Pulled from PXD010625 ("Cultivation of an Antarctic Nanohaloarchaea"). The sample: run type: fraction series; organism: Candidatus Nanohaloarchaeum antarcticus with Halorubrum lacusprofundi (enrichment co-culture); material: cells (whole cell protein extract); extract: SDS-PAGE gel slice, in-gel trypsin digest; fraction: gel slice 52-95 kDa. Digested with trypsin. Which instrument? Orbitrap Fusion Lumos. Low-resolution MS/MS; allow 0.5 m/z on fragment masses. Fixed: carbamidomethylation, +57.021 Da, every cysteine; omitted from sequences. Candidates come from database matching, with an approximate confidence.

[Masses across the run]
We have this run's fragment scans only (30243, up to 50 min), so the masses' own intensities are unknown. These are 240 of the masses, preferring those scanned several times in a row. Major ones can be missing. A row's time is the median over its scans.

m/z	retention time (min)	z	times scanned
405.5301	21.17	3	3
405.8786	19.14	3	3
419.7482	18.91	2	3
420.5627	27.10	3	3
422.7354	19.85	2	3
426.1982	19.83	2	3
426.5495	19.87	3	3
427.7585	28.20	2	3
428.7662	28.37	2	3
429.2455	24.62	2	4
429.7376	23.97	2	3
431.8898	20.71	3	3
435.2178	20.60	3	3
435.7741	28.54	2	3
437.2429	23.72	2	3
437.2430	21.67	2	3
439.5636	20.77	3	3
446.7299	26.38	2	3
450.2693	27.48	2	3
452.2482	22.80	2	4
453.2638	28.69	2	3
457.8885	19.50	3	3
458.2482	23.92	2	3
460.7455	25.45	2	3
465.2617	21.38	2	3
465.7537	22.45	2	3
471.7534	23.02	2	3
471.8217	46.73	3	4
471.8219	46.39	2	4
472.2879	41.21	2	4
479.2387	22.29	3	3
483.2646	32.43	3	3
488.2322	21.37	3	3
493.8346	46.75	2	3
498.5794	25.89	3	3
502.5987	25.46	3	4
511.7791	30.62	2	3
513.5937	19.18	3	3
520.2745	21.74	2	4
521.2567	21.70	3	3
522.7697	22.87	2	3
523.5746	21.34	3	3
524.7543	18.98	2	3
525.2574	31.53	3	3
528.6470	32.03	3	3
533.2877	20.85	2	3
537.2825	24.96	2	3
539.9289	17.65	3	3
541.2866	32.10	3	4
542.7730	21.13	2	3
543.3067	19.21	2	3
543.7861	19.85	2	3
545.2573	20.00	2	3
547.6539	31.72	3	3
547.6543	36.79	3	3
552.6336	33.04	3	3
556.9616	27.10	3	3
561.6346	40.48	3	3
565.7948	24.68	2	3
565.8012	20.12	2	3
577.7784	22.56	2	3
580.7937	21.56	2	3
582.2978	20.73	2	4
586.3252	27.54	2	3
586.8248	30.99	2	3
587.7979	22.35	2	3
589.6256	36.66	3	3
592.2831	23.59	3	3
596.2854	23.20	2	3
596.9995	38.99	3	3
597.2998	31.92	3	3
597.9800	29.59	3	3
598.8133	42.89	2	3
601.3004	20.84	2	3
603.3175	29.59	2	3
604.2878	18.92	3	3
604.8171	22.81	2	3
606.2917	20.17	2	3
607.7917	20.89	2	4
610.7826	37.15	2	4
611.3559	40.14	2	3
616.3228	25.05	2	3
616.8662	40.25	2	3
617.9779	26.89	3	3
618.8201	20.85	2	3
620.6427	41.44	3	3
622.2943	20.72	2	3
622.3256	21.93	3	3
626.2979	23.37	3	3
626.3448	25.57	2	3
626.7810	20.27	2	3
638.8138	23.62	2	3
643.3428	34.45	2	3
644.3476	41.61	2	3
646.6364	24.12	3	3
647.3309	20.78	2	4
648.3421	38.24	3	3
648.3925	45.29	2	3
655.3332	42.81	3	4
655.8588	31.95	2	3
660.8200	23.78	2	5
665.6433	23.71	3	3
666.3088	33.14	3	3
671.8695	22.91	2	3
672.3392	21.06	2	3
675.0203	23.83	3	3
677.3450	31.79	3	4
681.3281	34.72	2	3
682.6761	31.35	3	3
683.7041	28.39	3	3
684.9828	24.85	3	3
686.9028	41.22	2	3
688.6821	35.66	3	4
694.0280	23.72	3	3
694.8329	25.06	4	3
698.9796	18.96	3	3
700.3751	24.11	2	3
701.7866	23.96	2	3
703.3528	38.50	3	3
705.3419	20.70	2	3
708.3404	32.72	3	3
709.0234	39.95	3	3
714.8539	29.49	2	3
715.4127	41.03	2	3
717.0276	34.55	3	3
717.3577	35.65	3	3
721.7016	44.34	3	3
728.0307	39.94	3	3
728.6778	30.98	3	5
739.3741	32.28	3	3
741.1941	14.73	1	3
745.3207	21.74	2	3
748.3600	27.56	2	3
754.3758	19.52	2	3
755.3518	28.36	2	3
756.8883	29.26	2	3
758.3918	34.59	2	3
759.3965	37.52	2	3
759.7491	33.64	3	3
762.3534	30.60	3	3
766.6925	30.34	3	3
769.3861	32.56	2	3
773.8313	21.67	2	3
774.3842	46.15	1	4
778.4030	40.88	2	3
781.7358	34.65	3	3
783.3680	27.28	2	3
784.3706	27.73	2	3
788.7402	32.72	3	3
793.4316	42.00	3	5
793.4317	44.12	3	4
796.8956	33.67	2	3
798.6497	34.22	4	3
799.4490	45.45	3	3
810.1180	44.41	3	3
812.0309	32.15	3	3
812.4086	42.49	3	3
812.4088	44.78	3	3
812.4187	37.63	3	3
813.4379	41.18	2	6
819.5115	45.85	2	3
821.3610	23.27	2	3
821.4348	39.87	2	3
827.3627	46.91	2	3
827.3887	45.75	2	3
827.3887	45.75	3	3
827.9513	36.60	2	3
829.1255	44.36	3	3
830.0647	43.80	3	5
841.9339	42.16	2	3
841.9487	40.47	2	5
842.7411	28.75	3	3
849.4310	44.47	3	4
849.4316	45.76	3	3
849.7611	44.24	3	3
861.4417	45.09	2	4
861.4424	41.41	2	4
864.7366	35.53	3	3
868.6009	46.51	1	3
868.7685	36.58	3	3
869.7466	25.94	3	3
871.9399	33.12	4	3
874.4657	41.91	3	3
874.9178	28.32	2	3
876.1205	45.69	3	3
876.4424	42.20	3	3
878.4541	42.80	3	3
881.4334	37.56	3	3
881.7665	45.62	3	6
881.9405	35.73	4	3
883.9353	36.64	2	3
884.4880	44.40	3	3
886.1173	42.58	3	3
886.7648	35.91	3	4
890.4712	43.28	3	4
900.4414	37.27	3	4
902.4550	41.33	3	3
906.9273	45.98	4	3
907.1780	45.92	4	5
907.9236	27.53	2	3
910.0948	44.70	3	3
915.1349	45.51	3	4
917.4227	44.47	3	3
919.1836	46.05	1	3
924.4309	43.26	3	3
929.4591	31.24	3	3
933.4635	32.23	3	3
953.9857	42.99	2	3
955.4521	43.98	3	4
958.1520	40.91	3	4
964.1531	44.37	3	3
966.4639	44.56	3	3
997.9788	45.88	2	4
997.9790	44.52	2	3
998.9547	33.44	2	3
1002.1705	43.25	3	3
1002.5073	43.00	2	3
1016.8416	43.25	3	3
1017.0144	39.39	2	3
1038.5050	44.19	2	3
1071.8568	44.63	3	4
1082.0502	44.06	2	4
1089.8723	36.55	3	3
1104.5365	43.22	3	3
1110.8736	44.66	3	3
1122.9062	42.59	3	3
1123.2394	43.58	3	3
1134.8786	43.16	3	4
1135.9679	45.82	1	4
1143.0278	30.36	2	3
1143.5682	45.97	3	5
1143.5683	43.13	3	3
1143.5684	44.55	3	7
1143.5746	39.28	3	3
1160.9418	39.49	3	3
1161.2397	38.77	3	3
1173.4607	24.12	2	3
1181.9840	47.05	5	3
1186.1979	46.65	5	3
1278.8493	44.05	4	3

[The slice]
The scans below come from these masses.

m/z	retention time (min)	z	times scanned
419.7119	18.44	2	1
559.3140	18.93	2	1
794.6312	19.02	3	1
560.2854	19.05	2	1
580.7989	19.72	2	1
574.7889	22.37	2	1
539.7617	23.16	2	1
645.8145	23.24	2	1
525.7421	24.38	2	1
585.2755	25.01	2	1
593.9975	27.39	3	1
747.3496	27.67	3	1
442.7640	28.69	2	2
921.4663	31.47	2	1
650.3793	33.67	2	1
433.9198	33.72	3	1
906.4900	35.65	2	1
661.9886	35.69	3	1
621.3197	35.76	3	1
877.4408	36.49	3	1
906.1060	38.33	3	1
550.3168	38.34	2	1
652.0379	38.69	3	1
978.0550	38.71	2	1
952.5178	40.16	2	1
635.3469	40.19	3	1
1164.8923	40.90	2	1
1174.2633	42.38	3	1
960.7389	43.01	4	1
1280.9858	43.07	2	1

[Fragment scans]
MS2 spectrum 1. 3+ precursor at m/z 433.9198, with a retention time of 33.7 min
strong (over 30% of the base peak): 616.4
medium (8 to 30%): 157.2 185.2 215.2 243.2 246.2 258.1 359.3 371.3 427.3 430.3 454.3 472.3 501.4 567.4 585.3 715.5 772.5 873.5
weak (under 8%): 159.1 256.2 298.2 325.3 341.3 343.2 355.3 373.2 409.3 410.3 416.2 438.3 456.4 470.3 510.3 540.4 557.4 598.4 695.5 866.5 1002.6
Ions assigned:
- 246.2: y2
- 359.3: y3
- 430.3: y4
- 501.4: y5
- 616.4: y6
- 715.5: y7
- 772.5: y8
- 873.5: y9
- 1002.6: y10
- 185.2: b2
- 298.2: b3
- 427.3: b4
- 585.3: b6
- 341.3: y3-H2O
- 598.4: y6-H2O
- 409.3: b4-H2O
- 510.3: b5-H2O
- 567.4: b6-H2O
- 157.2: a2
What it could be:
  ALLETGVDAALVK (90%)

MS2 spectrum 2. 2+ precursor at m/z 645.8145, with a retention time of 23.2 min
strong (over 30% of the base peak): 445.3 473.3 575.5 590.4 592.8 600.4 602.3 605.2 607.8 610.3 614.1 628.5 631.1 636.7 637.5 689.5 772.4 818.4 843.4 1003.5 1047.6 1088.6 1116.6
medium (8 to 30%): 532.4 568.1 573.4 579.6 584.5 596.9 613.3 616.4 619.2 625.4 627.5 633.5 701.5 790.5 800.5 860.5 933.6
Ions assigned:
- 590.4: y5
- 689.5: y6
- 818.4: y7
- 933.6: y8
- 1047.6: y9
- 473.3: b4
- 602.3: b5
- 701.5: b6
- 772.4: b7
- 843.4: b8
- 1003.5: b9
- 1116.6: b10
- 573.4: y5-NH3
- 800.5: y7-H2O
- 445.3: a4
- 636.7: precursor-H2O(2+)
What it could be:
  SRNDEVAACIR (99%)

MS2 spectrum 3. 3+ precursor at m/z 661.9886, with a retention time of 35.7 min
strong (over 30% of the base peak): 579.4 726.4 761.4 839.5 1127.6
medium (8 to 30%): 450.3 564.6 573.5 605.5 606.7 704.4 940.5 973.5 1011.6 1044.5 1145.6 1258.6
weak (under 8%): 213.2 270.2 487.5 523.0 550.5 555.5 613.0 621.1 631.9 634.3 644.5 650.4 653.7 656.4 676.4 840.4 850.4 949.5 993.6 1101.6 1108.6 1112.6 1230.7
Ions assigned:
- 450.3: y4
- 579.4: y5
- 726.4: y6
- 839.5: y7
- 940.5: y8
- 1011.6: y9
- 605.5: b5
- 704.4: b6
- 761.4: b7
- 973.5: b9
- 487.5: b9(2+)
- 1044.5: b10
- 523.0: b10(2+)
- 1145.6: b11
- 573.5: b11(2+)
- 1258.6: b12
- 993.6: y9-H2O
- 1108.6: y10-H2O
- 631.9: y12-H2O(2+)
- 1127.6: b11-H2O
- 621.1: b12-H2O(2+)
- 676.4: a6
What it could be:
  FRDGEVGPDATLFEGFAR (99%)

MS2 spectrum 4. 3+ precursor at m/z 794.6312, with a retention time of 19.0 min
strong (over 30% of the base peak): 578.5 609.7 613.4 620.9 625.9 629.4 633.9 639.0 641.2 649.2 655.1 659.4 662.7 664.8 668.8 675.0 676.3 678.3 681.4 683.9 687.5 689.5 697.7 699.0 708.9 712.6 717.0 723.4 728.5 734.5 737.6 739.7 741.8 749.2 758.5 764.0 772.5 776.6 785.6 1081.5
Ions assigned:
- 649.2: y7
- 1081.5: y11
- 641.2: y13(2+)
- 699.0: y14(2+)
What it could be:
  GGSHSGEDDGSDAESDTEGSGESGR (60%)

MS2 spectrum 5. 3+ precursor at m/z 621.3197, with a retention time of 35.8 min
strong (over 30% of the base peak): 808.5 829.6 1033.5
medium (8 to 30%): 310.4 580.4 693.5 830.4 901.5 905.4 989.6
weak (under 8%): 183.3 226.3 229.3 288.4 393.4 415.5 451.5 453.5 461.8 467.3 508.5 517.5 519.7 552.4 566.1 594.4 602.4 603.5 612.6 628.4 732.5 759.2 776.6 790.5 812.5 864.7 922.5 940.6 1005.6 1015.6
Ions assigned:
- 393.4: y3
- 310.4: y5(2+)
- 732.5: y6
- 829.6: y7
- 415.5: y7(2+)
- 467.3: b4
- 580.4: b5
- 693.5: b6
- 808.5: b7
- 905.4: b8
- 453.5: b8(2+)
- 1033.5: b9
- 517.5: b9(2+)
- 566.1: b10(2+)
- 229.3: y2-NH3
- 602.4: y5-NH3
- 812.5: y7-NH3
- 940.6: y8-NH3
- 790.5: b7-H2O
- 1015.6: b9-H2O
- 508.5: b9-H2O(2+)
- 552.4: a5
- 830.4: y7+i
What it could be:
  DVDHLIDPQPLPEFAR (99%)

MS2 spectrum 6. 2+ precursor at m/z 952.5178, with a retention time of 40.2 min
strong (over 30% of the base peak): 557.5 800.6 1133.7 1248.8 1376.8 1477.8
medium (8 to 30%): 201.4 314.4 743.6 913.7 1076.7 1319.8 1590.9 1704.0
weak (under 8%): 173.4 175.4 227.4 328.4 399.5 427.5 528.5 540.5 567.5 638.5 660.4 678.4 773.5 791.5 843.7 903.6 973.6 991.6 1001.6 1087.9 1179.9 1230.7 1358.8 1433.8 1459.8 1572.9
Ions assigned:
- 175.4: y1
- 557.5: y5
- 743.6: y6
- 800.6: y7
- 913.7: y8
- 1076.7: y9
- 1133.7: y10
- 1248.8: y11
- 1319.8: y12
- 660.4: y12(2+)
- 1376.8: y13
- 1477.8: y14
- 1590.9: y15
- 1704.0: y16
- 201.4: b2
- 314.4: b3
- 427.5: b4
- 528.5: b5
- 991.6: b10
- 540.5: y5-NH3
- 1230.7: y11-H2O
- 1358.8: y13-H2O
- 1459.8: y14-H2O
- 1572.9: y15-H2O
- 843.7: y16-H2O(2+)
- 638.5: b7-H2O
- 973.6: b10-H2O
- 173.4: a2
- 399.5: a4
What it could be:
  TVLLTGADGYLGWPTALR (99%)

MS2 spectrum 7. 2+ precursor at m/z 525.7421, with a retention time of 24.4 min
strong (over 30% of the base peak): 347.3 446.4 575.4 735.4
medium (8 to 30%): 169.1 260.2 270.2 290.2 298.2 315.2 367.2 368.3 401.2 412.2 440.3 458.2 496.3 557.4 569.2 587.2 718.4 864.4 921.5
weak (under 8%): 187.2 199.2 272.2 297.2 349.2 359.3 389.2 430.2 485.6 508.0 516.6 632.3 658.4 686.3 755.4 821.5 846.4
Ions assigned:
- 260.2: y2
- 347.3: y3
- 446.4: y4
- 575.4: y5
- 735.4: y6
- 368.3: y6(2+)
- 864.4: y7
- 921.5: y8
- 187.2: b2
- 557.4: y5-H2O
- 718.4: y6-NH3
- 359.3: y6-H2O(2+)
- 846.4: y7-H2O
- 169.1: b2-H2O
- 298.2: b3-H2O
- 458.2: b4-H2O
- 587.2: b5-H2O
- 686.3: b6-H2O
What it could be:
  EGECEVSLK (99%)

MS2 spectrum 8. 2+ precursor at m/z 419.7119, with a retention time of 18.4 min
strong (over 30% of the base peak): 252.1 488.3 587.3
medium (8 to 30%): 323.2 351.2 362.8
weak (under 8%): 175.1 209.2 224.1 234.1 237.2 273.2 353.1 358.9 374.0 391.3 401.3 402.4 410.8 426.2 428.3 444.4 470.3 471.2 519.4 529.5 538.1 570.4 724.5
Ions assigned:
- 175.1: y1
- 488.3: y4
- 587.3: y5
- 362.8: y6(2+)
- 252.1: b3
- 351.2: b4
- 470.3: y4-H2O
- 471.2: y4-NH3
- 234.1: b3-H2O
- 224.1: a3
- 323.2: a4
What it could be:
  GGHVPTDR (99%)

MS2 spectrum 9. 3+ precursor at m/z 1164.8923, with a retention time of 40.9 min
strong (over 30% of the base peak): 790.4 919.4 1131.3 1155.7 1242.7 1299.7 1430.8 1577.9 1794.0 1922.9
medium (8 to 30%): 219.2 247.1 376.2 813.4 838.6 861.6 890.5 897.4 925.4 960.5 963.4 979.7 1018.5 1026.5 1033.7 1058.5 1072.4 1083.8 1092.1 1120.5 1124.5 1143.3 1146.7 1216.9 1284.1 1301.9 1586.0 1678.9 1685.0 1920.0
Ions assigned:
- 919.4: y7
- 1242.7: y10
- 1299.7: y11
- 1430.8: y12
- 1577.9: y13
- 1678.9: y14
- 1794.0: y15
- 897.4: y15(2+)
- 1922.9: y16
- 1131.3: y19(2+)
- 1216.9: y21(2+)
- 247.1: b2
- 376.2: b3
- 960.5: b9
- 219.2: a2
- 861.6: a8
- 790.4: y6 or b7
What it could be:
  FVEVAEDVAVGDPLQEDTFMGPLIETEHFEK with an M+1 precursor (99%)

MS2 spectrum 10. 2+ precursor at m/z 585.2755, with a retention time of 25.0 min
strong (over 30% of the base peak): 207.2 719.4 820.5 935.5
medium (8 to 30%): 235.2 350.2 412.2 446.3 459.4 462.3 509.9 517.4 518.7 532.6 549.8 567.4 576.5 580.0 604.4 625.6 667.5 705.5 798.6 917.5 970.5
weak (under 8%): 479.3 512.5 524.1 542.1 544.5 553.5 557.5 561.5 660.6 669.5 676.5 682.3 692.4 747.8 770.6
Ions assigned:
- 446.3: y4
- 517.4: y5
- 604.4: y6
- 719.4: y7
- 820.5: y8
- 935.5: y9
- 235.2: b2
- 350.2: b3
- 917.5: y9-H2O
- 459.4: y9-H2O(2+)
- 207.2: a2
- 576.5: precursor-H2O(2+)
What it could be:
  SFDTDSAATVR (99%)

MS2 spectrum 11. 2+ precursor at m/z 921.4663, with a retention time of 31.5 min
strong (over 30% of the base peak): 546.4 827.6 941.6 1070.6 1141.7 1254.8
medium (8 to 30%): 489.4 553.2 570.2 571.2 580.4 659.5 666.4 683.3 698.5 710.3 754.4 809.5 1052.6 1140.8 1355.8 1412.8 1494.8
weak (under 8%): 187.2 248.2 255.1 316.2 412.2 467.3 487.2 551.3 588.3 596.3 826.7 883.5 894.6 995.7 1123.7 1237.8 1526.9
Ions assigned:
- 248.2: y2
- 489.4: y5
- 546.4: y6
- 659.5: y7
- 827.6: y9
- 941.6: y10
- 1070.6: y11
- 1141.7: y12
- 1254.8: y13
- 1355.8: y14
- 1412.8: y15
- 1526.9: y16
- 187.2: b2
- 316.2: b3
- 487.2: b5
- 588.3: b6
- 809.5: y9-H2O
- 1052.6: y11-H2O
- 1123.7: y12-H2O
- 1237.8: y13-NH3
- 412.2: b4-H2O
- 570.2: b6-H2O
- 683.3: b7-H2O
- 754.4: b8-H2O
- 883.5: b9-H2O
What it could be:
  DAENGTLAENPAIGGALTK (99%)

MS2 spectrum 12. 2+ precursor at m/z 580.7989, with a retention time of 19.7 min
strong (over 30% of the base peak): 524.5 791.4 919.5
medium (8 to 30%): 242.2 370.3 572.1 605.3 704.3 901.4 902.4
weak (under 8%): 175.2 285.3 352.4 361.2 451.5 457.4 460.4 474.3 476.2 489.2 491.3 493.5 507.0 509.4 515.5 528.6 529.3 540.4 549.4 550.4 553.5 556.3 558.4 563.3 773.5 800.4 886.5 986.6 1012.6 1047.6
Ions assigned:
- 175.2: y1
- 361.2: y3
- 476.2: y4
- 605.3: y5
- 704.3: y6
- 791.4: y7
- 919.5: y8
- 460.4: y8(2+)
- 1047.6: y9
- 524.5: y9(2+)
- 242.2: b2
- 370.3: b3
- 457.4: b4
- 556.3: b5
- 800.4: b7
- 986.6: b9
- 901.4: y8-H2O
- 902.4: y8-NH3
- 572.1: precursor-H2O(2+)
What it could be:
  IKQSVEDADR (99%)

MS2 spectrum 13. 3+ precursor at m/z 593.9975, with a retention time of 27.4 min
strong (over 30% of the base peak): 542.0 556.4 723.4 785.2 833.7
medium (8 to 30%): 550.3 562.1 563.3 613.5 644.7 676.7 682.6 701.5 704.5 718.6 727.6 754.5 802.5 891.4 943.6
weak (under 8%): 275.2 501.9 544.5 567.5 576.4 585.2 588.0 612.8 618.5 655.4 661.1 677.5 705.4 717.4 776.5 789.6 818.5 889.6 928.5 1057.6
Ions assigned:
- 275.2: y3
- 542.0: y6
- 612.8: y12(2+)
- 676.7: y13(2+)
- 727.6: y14(2+)
- 785.2: y15(2+)
- 833.7: y16(2+)
- 556.4: y16(3+)
- 562.1: b10(2+)
- 718.6: y14-H2O(2+)
What it could be:
  LPDTQVVVRNDAPVAGK with an M+1 precursor (99%)

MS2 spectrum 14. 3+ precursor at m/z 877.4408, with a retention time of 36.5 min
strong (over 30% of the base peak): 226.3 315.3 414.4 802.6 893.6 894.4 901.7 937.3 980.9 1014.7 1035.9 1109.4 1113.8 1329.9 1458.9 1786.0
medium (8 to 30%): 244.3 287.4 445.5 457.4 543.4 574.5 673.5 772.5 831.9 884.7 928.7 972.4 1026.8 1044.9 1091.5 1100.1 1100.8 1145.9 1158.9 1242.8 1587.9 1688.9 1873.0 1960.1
Ions assigned:
- 445.5: y4
- 574.5: y5
- 673.5: y6
- 802.6: y7
- 901.7: y8
- 1014.7: y9
- 1113.8: y10
- 1242.8: y11
- 1329.9: y12
- 1458.9: y13
- 1587.9: y14
- 1688.9: y15
- 1786.0: y16
- 893.6: y16(2+)
- 1873.0: y17
- 937.3: y17(2+)
- 1960.1: y18
- 980.9: y18(2+)
- 1044.9: y19(2+)
- 1109.4: y20(2+)
- 1158.9: y21(2+)
- 244.3: b2
- 315.3: b3
- 414.4: b4
- 543.4: b5
- 1100.1: y20-H2O(2+)
- 884.7: y16-H2O(2+) or y8-NH3
What it could be:
  (ac)-SNAVEQSSPTEESEVLVEVEGLKK (99%)

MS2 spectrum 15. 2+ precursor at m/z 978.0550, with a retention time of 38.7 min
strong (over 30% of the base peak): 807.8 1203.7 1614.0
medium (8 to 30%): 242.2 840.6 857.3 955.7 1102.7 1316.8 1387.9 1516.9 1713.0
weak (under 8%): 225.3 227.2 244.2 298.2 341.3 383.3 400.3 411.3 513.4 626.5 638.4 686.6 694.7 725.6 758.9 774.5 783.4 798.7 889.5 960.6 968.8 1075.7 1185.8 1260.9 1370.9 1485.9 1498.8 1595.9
Ions assigned:
- 244.2: y2
- 400.3: y3
- 513.4: y4
- 626.5: y5
- 725.6: y6
- 840.6: y7
- 955.7: y8
- 1102.7: y9
- 1203.7: y10
- 1316.8: y11
- 1387.9: y12
- 694.7: y12(2+)
- 1516.9: y13
- 758.9: y13(2+)
- 1614.0: y14
- 807.8: y14(2+)
- 1713.0: y15
- 857.3: y15(2+)
- 242.2: b2
- 341.3: b3
- 638.4: b6
- 227.2: y2-NH3
- 383.3: y3-NH3
- 1185.8: y10-H2O
- 1370.9: y12-NH3
- 1498.8: y13-H2O
- 1595.9: y14-H2O
- 225.3: b2-NH3
- 968.8: precursor-H2O(2+)
What it could be:
  LQVPEALTFDDVLLRPK with an M+1 precursor (99%)

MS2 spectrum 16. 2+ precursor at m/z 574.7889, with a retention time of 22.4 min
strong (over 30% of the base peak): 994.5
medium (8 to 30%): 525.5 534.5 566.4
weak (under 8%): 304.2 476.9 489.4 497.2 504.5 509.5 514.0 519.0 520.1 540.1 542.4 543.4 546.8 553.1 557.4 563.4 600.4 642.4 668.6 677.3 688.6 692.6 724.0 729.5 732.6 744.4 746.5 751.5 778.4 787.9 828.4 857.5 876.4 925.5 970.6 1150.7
Ions assigned: -
What it could be: unassigned

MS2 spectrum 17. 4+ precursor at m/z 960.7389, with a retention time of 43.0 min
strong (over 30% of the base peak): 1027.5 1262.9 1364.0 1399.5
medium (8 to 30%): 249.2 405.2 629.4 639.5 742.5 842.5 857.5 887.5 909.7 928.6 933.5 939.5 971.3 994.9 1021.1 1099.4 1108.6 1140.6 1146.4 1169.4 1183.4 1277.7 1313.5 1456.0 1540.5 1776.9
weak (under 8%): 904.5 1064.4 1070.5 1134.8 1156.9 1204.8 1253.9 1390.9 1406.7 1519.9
Ions assigned:
- 629.4: y5
- 742.5: y6
- 857.5: y7
- 928.6: y8
- 1027.5: y9
- 1140.6: y10
- 1277.7: y11
- 639.5: y11(2+)
- 1406.7: y12
- 1519.9: y13
- 1776.9: y16
- 1099.4: y20(2+)
- 1156.9: y21(2+)
- 1262.9: y23(2+)
- 1313.5: y24(2+)
- 1364.0: y25(2+)
- 909.7: y25(3+)
- 1399.5: y26(2+)
- 933.5: y26(3+)
- 1456.0: y27(2+)
- 1108.6: y31(3+)
- 405.2: b3
- 1253.9: y23-H2O(2+)
- 249.2: a2
- 842.5: y23(3+) or b7-NH3
- 994.9: y18(2+) or y28(3+)
What it could be:
  YIQIDEPALATTPDDHAIVGEALEHIVADIPEEVR (99%)

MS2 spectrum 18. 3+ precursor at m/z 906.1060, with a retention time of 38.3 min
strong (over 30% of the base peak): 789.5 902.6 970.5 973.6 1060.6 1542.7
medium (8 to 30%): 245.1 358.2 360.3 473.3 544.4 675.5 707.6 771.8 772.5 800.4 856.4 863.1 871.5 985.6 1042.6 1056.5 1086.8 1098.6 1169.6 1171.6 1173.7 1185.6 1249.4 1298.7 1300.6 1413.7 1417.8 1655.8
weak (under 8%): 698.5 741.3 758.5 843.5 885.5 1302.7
Ions assigned:
- 360.3: y4
- 473.3: y5
- 544.4: y6
- 675.5: y7
- 789.5: y8
- 902.6: y9
- 973.6: y10
- 1060.6: y11
- 1173.7: y12
- 1302.7: y13
- 1417.8: y14
- 358.2: b3
- 871.5: b8
- 970.5: b9
- 1098.6: b10
- 1169.6: b11
- 1298.7: b12
- 1413.7: b13
- 707.6: b13(2+)
- 1542.7: b14
- 771.8: b14(2+)
- 1655.8: b15
- 1086.8: b20(2+)
- 885.5: y9-NH3
- 1042.6: y11-H2O
- 800.4: y16-H2O(2+)
- 698.5: b13-H2O(2+)
- 863.1: b16-H2O(2+)
- 843.5: a8
What it could be:
  IEDYGGHVVQAEDELSAINMALGGAR with an M+1 precursor (99%)

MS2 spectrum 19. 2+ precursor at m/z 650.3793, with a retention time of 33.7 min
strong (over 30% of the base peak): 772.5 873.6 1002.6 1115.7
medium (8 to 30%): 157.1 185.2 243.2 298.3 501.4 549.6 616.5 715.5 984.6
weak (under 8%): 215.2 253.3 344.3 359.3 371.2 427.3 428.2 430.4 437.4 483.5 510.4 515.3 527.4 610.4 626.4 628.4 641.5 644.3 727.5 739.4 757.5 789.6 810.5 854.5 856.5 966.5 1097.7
The same neutral mass as scan 1, at another charge and at about the same time. Recurring here: that scan's y3, y4, y5, y6, y7, y8, y9 and y10.
Ions assigned:
- 359.3: y3
- 430.4: y4
- 501.4: y5
- 616.5: y6
- 715.5: y7
- 772.5: y8
- 873.6: y9
- 437.4: y9(2+)
- 1002.6: y10
- 1115.7: y11
- 185.2: b2
- 298.3: b3
- 427.3: b4
- 483.5: y5-H2O
- 856.5: y9-NH3
- 984.6: y10-H2O
- 1097.7: y11-H2O
- 549.6: y11-H2O(2+)
- 510.4: b5-H2O
- 157.1: a2
- 641.5: precursor-H2O(2+)
What it could be:
  ALLETGVDAALVK (99%)

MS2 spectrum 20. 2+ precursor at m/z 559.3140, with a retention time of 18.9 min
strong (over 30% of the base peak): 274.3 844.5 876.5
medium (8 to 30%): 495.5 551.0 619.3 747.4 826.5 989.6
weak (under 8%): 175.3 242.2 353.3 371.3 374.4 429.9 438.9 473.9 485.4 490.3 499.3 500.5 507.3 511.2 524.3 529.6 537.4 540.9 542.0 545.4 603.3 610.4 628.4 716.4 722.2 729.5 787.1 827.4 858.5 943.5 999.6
Ions assigned:
- 274.3: y2
- 490.3: y4
- 619.3: y5
- 747.4: y6
- 876.5: y7
- 438.9: y7(2+)
- 989.6: y8
- 495.5: y8(2+)
- 242.2: b2
- 499.3: b4
- 628.4: b5
- 844.5: b7
- 943.5: b8
- 858.5: y7-H2O
- 429.9: y7-H2O(2+)
- 353.3: b3-H2O
- 610.4: b5-H2O
- 826.5: b7-H2O
- 500.5: b4+i
What it could be:
  KLEKETDVR (99%)

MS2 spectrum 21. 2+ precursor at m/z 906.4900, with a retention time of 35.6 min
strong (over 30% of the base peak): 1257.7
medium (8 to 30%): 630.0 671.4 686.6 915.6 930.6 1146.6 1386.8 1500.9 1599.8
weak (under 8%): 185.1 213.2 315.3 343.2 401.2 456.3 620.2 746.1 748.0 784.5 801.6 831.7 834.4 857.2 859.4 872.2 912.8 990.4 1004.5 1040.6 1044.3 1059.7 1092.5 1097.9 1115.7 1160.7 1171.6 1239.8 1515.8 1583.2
Ions assigned:
- 401.2: y3
- 686.6: y6
- 801.6: y7
- 930.6: y8
- 1059.7: y9
- 1160.7: y10
- 1257.7: y11
- 1386.8: y12
- 1500.9: y13
- 1599.8: y14
- 857.2: y15(2+)
- 213.2: b2
- 784.5: y7-NH3
- 1239.8: y11-H2O
- 185.1: a2
What it could be:
  VLVNEPTEEDTIAILR (99%)

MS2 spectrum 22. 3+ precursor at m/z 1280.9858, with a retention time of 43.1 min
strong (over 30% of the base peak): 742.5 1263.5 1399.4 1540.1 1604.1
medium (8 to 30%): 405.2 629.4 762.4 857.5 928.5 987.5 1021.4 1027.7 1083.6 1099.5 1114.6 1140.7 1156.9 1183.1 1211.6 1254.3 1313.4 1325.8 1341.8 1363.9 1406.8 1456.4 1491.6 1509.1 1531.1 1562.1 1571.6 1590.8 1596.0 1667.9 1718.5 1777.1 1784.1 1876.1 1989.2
Ions assigned:
- 629.4: y5
- 742.5: y6
- 857.5: y7
- 928.5: y8
- 1027.7: y9
- 1140.7: y10
- 1406.8: y12
- 1590.8: y14
- 1777.1: y16
- 1876.1: y17
- 1989.2: y18
- 1099.5: y20(2+)
- 1156.9: y21(2+)
- 1313.4: y24(2+)
- 1363.9: y25(2+)
- 1399.4: y26(2+)
- 1491.6: y28(2+)
- 1540.1: y29(2+)
- 1604.1: y30(2+)
- 1718.5: y32(2+)
- 405.2: b3
- 762.4: b6
- 1114.6: b10
- 1784.1: b33(2+)
- 1531.1: y29-H2O(2+)
- 1341.8: b25-H2O(2+)
What it could be:
  YIQIDEPALATTPDDHAIVGEALEHIVADIPEEVR with an M+1 precursor (99%)

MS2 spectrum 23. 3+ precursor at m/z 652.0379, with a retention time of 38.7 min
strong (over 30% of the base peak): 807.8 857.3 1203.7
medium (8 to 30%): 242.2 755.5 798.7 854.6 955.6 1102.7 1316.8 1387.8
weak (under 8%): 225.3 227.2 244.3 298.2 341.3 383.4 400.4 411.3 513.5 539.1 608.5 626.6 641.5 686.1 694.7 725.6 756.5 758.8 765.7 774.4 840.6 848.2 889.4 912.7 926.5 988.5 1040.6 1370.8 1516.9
Ions assigned:
- 244.3: y2
- 400.4: y3
- 513.5: y4
- 626.6: y5
- 725.6: y6
- 840.6: y7
- 955.6: y8
- 1102.7: y9
- 1203.7: y10
- 1316.8: y11
- 1387.8: y12
- 694.7: y12(2+)
- 1516.9: y13
- 807.8: y14(2+)
- 857.3: y15(2+)
- 242.2: b2
- 341.3: b3
- 227.2: y2-NH3
- 383.4: y3-NH3
- 608.5: y5-H2O
- 1370.8: y12-NH3
- 798.7: y14-H2O(2+)
- 848.2: y15-H2O(2+)
- 225.3: b2-NH3
What it could be:
  LQVPEALTFDDVLLRPK (99%)

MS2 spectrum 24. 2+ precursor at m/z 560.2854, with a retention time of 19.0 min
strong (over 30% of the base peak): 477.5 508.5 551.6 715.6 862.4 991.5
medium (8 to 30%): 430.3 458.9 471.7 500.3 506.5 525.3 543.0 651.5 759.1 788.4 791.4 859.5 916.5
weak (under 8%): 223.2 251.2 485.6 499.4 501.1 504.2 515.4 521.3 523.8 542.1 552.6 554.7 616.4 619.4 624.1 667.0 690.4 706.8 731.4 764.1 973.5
Ions assigned:
- 504.2: y4
- 619.4: y5
- 690.4: y6
- 791.4: y7
- 862.4: y8
- 991.5: y9
- 430.3: b4
- 251.2: b5(2+)
- 616.4: b6
- 973.5: y9-H2O
- 788.4: a8
- 551.6: precursor-H2O(2+)
What it could be:
  KEATADTVER (95%)

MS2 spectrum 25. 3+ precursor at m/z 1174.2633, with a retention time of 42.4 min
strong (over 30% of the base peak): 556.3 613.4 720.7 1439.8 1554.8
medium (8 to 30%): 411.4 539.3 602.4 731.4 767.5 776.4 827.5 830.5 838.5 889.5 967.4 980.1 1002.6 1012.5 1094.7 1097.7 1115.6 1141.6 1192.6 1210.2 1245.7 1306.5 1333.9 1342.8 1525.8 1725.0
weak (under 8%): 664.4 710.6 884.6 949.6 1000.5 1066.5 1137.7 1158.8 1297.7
Ions assigned:
- 556.3: y6
- 613.4: y7
- 776.4: y8
- 889.5: y9
- 1002.6: y10
- 1158.8: y12
- 1245.7: y13
- 1342.8: y14
- 1439.8: y15
- 720.7: y15(2+)
- 1554.8: y16
- 1725.0: y18
- 767.5: b7
- 838.5: b8
- 967.4: b9
- 1306.5: b12
- 1141.6: y12-NH3
- 949.6: b9-H2O
- 539.3: b5-H2O or y6-NH3
What it could be:
  EAVEQPLAEPELFDEVGIDPPSGVLLYGPPGTGK (90%)

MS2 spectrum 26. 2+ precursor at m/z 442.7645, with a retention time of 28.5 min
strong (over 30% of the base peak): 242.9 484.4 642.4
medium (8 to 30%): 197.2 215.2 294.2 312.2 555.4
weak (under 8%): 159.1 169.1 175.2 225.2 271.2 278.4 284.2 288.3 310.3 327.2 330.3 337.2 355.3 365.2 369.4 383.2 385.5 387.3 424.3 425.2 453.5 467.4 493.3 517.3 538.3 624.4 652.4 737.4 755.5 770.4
Ions assigned:
- 175.2: y1
- 288.3: y2
- 387.3: y3
- 484.4: y4
- 242.9: y4(2+)
- 555.4: y5
- 278.4: y5(2+)
- 642.4: y6
- 755.5: y7
- 467.4: y4-NH3
- 624.4: y6-H2O
- 225.2: b2-H2O
- 312.2: b3-H2O
- 383.2: b4-H2O
- 215.2: a2
What it could be:
  ELSAPVIR (99%)

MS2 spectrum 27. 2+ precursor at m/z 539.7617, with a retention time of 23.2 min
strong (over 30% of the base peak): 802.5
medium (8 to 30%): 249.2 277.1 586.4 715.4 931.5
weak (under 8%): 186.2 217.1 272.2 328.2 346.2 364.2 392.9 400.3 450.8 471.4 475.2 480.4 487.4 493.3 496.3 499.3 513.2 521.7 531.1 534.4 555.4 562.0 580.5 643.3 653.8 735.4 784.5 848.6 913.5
Ions assigned:
- 272.2: y2
- 400.3: y3
- 499.3: y4
- 586.4: y5
- 715.4: y6
- 802.5: y7
- 931.5: y8
- 277.1: b2
- 364.2: b3
- 784.5: y7-H2O
- 392.9: y7-H2O(2+)
- 913.5: y8-H2O
- 249.2: a2
What it could be:
  FESESVQPR (99%)

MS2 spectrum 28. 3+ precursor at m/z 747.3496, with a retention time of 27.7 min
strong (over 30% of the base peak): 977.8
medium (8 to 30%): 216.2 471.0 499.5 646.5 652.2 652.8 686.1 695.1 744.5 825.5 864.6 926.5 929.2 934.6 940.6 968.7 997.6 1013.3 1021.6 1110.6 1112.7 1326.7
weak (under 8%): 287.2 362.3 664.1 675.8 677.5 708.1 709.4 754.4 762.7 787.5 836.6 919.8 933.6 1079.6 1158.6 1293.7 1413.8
Ions assigned:
- 787.5: y7
- 934.6: y8
- 1021.6: y9
- 1158.6: y10
- 1326.7: y12
- 664.1: y12(2+)
- 1413.8: y13
- 864.6: y16(2+)
- 929.2: y17(2+)
- 977.8: y18(2+)
- 652.2: y18(3+)
- 1013.3: y19(2+)
- 675.8: y19(3+)
- 709.4: y20(3+)
- 216.2: b2
- 287.2: b3
- 940.6: b18(2+)
- 968.7: y18-H2O(2+)
What it could be:
  NTAPEGEQSPAHSFQQAVADR (99%)

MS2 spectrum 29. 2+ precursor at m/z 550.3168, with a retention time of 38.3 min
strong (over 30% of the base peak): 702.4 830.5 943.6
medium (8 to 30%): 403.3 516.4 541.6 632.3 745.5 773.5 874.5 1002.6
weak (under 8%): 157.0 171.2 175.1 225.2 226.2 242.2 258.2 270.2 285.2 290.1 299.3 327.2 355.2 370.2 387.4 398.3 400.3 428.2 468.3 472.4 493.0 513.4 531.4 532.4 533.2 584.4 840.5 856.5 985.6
Ions assigned:
- 175.1: y1
- 290.1: y2
- 403.3: y3
- 516.4: y4
- 702.4: y5
- 773.5: y6
- 830.5: y7
- 943.6: y8
- 472.4: y8(2+)
- 270.2: b3
- 327.2: b4
- 398.3: b5
- 584.4: b6
- 242.2: a3
- 299.3: a4
- 370.2: a5
- 541.6: precursor-H2O(2+)
What it could be:
  GVLGAWILDR (99%)

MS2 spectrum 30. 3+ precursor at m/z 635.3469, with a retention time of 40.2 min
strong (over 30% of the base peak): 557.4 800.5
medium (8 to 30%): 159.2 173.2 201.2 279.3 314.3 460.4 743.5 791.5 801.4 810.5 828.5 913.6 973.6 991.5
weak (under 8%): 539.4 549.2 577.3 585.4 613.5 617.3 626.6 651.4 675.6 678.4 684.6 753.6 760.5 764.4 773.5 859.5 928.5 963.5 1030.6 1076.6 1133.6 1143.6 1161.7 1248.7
Same neutral mass as scan 6, at another charge and at about the same time. Shared peaks include scan 6's b10, y5, y6, y7, y8, y9, y10 and y11.
Ions assigned:
- 460.4: y4
- 557.4: y5
- 279.3: y5(2+)
- 743.5: y6
- 800.5: y7
- 913.6: y8
- 1076.6: y9
- 1133.6: y10
- 1248.7: y11
- 201.2: b2
- 314.3: b3
- 585.4: b6
- 828.5: b9
- 991.5: b10
- 1161.7: b12
- 773.5: b15(2+)
- 651.4: y12-H2O(2+)
- 753.6: b8-H2O
- 810.5: b9-H2O
- 973.6: b10-H2O
- 1143.6: b12-H2O
- 764.4: b15-H2O(2+)
- 173.2: a2
- 159.2: W immonium
- 801.4: y7+i
What it could be:
  TVLLTGADGYLGWPTALR (99%)

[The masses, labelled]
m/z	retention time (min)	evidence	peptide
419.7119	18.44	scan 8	GGHVPTDR
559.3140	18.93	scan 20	KLEKETDVR
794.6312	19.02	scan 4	GGSHSGEDDGSDAESDTEGSGESGR (uncertain)
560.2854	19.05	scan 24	KEATADTVER
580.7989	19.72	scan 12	IKQSVEDADR
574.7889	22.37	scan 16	unassigned
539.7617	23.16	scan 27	FESESVQPR
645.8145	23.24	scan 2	SRNDEVAACIR
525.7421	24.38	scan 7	EGECEVSLK
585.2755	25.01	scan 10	SFDTDSAATVR
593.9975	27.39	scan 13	LPDTQVVVRNDAPVAGK with an M+1 precursor
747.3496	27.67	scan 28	NTAPEGEQSPAHSFQQAVADR
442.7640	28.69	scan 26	ELSAPVIR
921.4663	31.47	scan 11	DAENGTLAENPAIGGALTK
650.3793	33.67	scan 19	ALLETGVDAALVK
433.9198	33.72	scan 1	ALLETGVDAALVK
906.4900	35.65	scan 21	VLVNEPTEEDTIAILR
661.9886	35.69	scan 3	FRDGEVGPDATLFEGFAR
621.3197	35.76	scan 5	DVDHLIDPQPLPEFAR
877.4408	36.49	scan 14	(ac)-SNAVEQSSPTEESEVLVEVEGLKK
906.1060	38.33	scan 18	IEDYGGHVVQAEDELSAINMALGGAR with an M+1 precursor
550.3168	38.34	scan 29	GVLGAWILDR
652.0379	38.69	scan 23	LQVPEALTFDDVLLRPK
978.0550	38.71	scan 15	LQVPEALTFDDVLLRPK with an M+1 precursor
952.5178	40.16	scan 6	TVLLTGADGYLGWPTALR
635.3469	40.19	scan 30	TVLLTGADGYLGWPTALR
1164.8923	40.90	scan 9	FVEVAEDVAVGDPLQEDTFMGPLIETEHFEK with an M+1 precursor
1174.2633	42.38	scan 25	EAVEQPLAEPELFDEVGIDPPSGVLLYGPPGTGK
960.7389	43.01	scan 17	YIQIDEPALATTPDDHAIVGEALEHIVADIPEEVR
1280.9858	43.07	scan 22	YIQIDEPALATTPDDHAIVGEALEHIVADIPEEVR with an M+1 precursor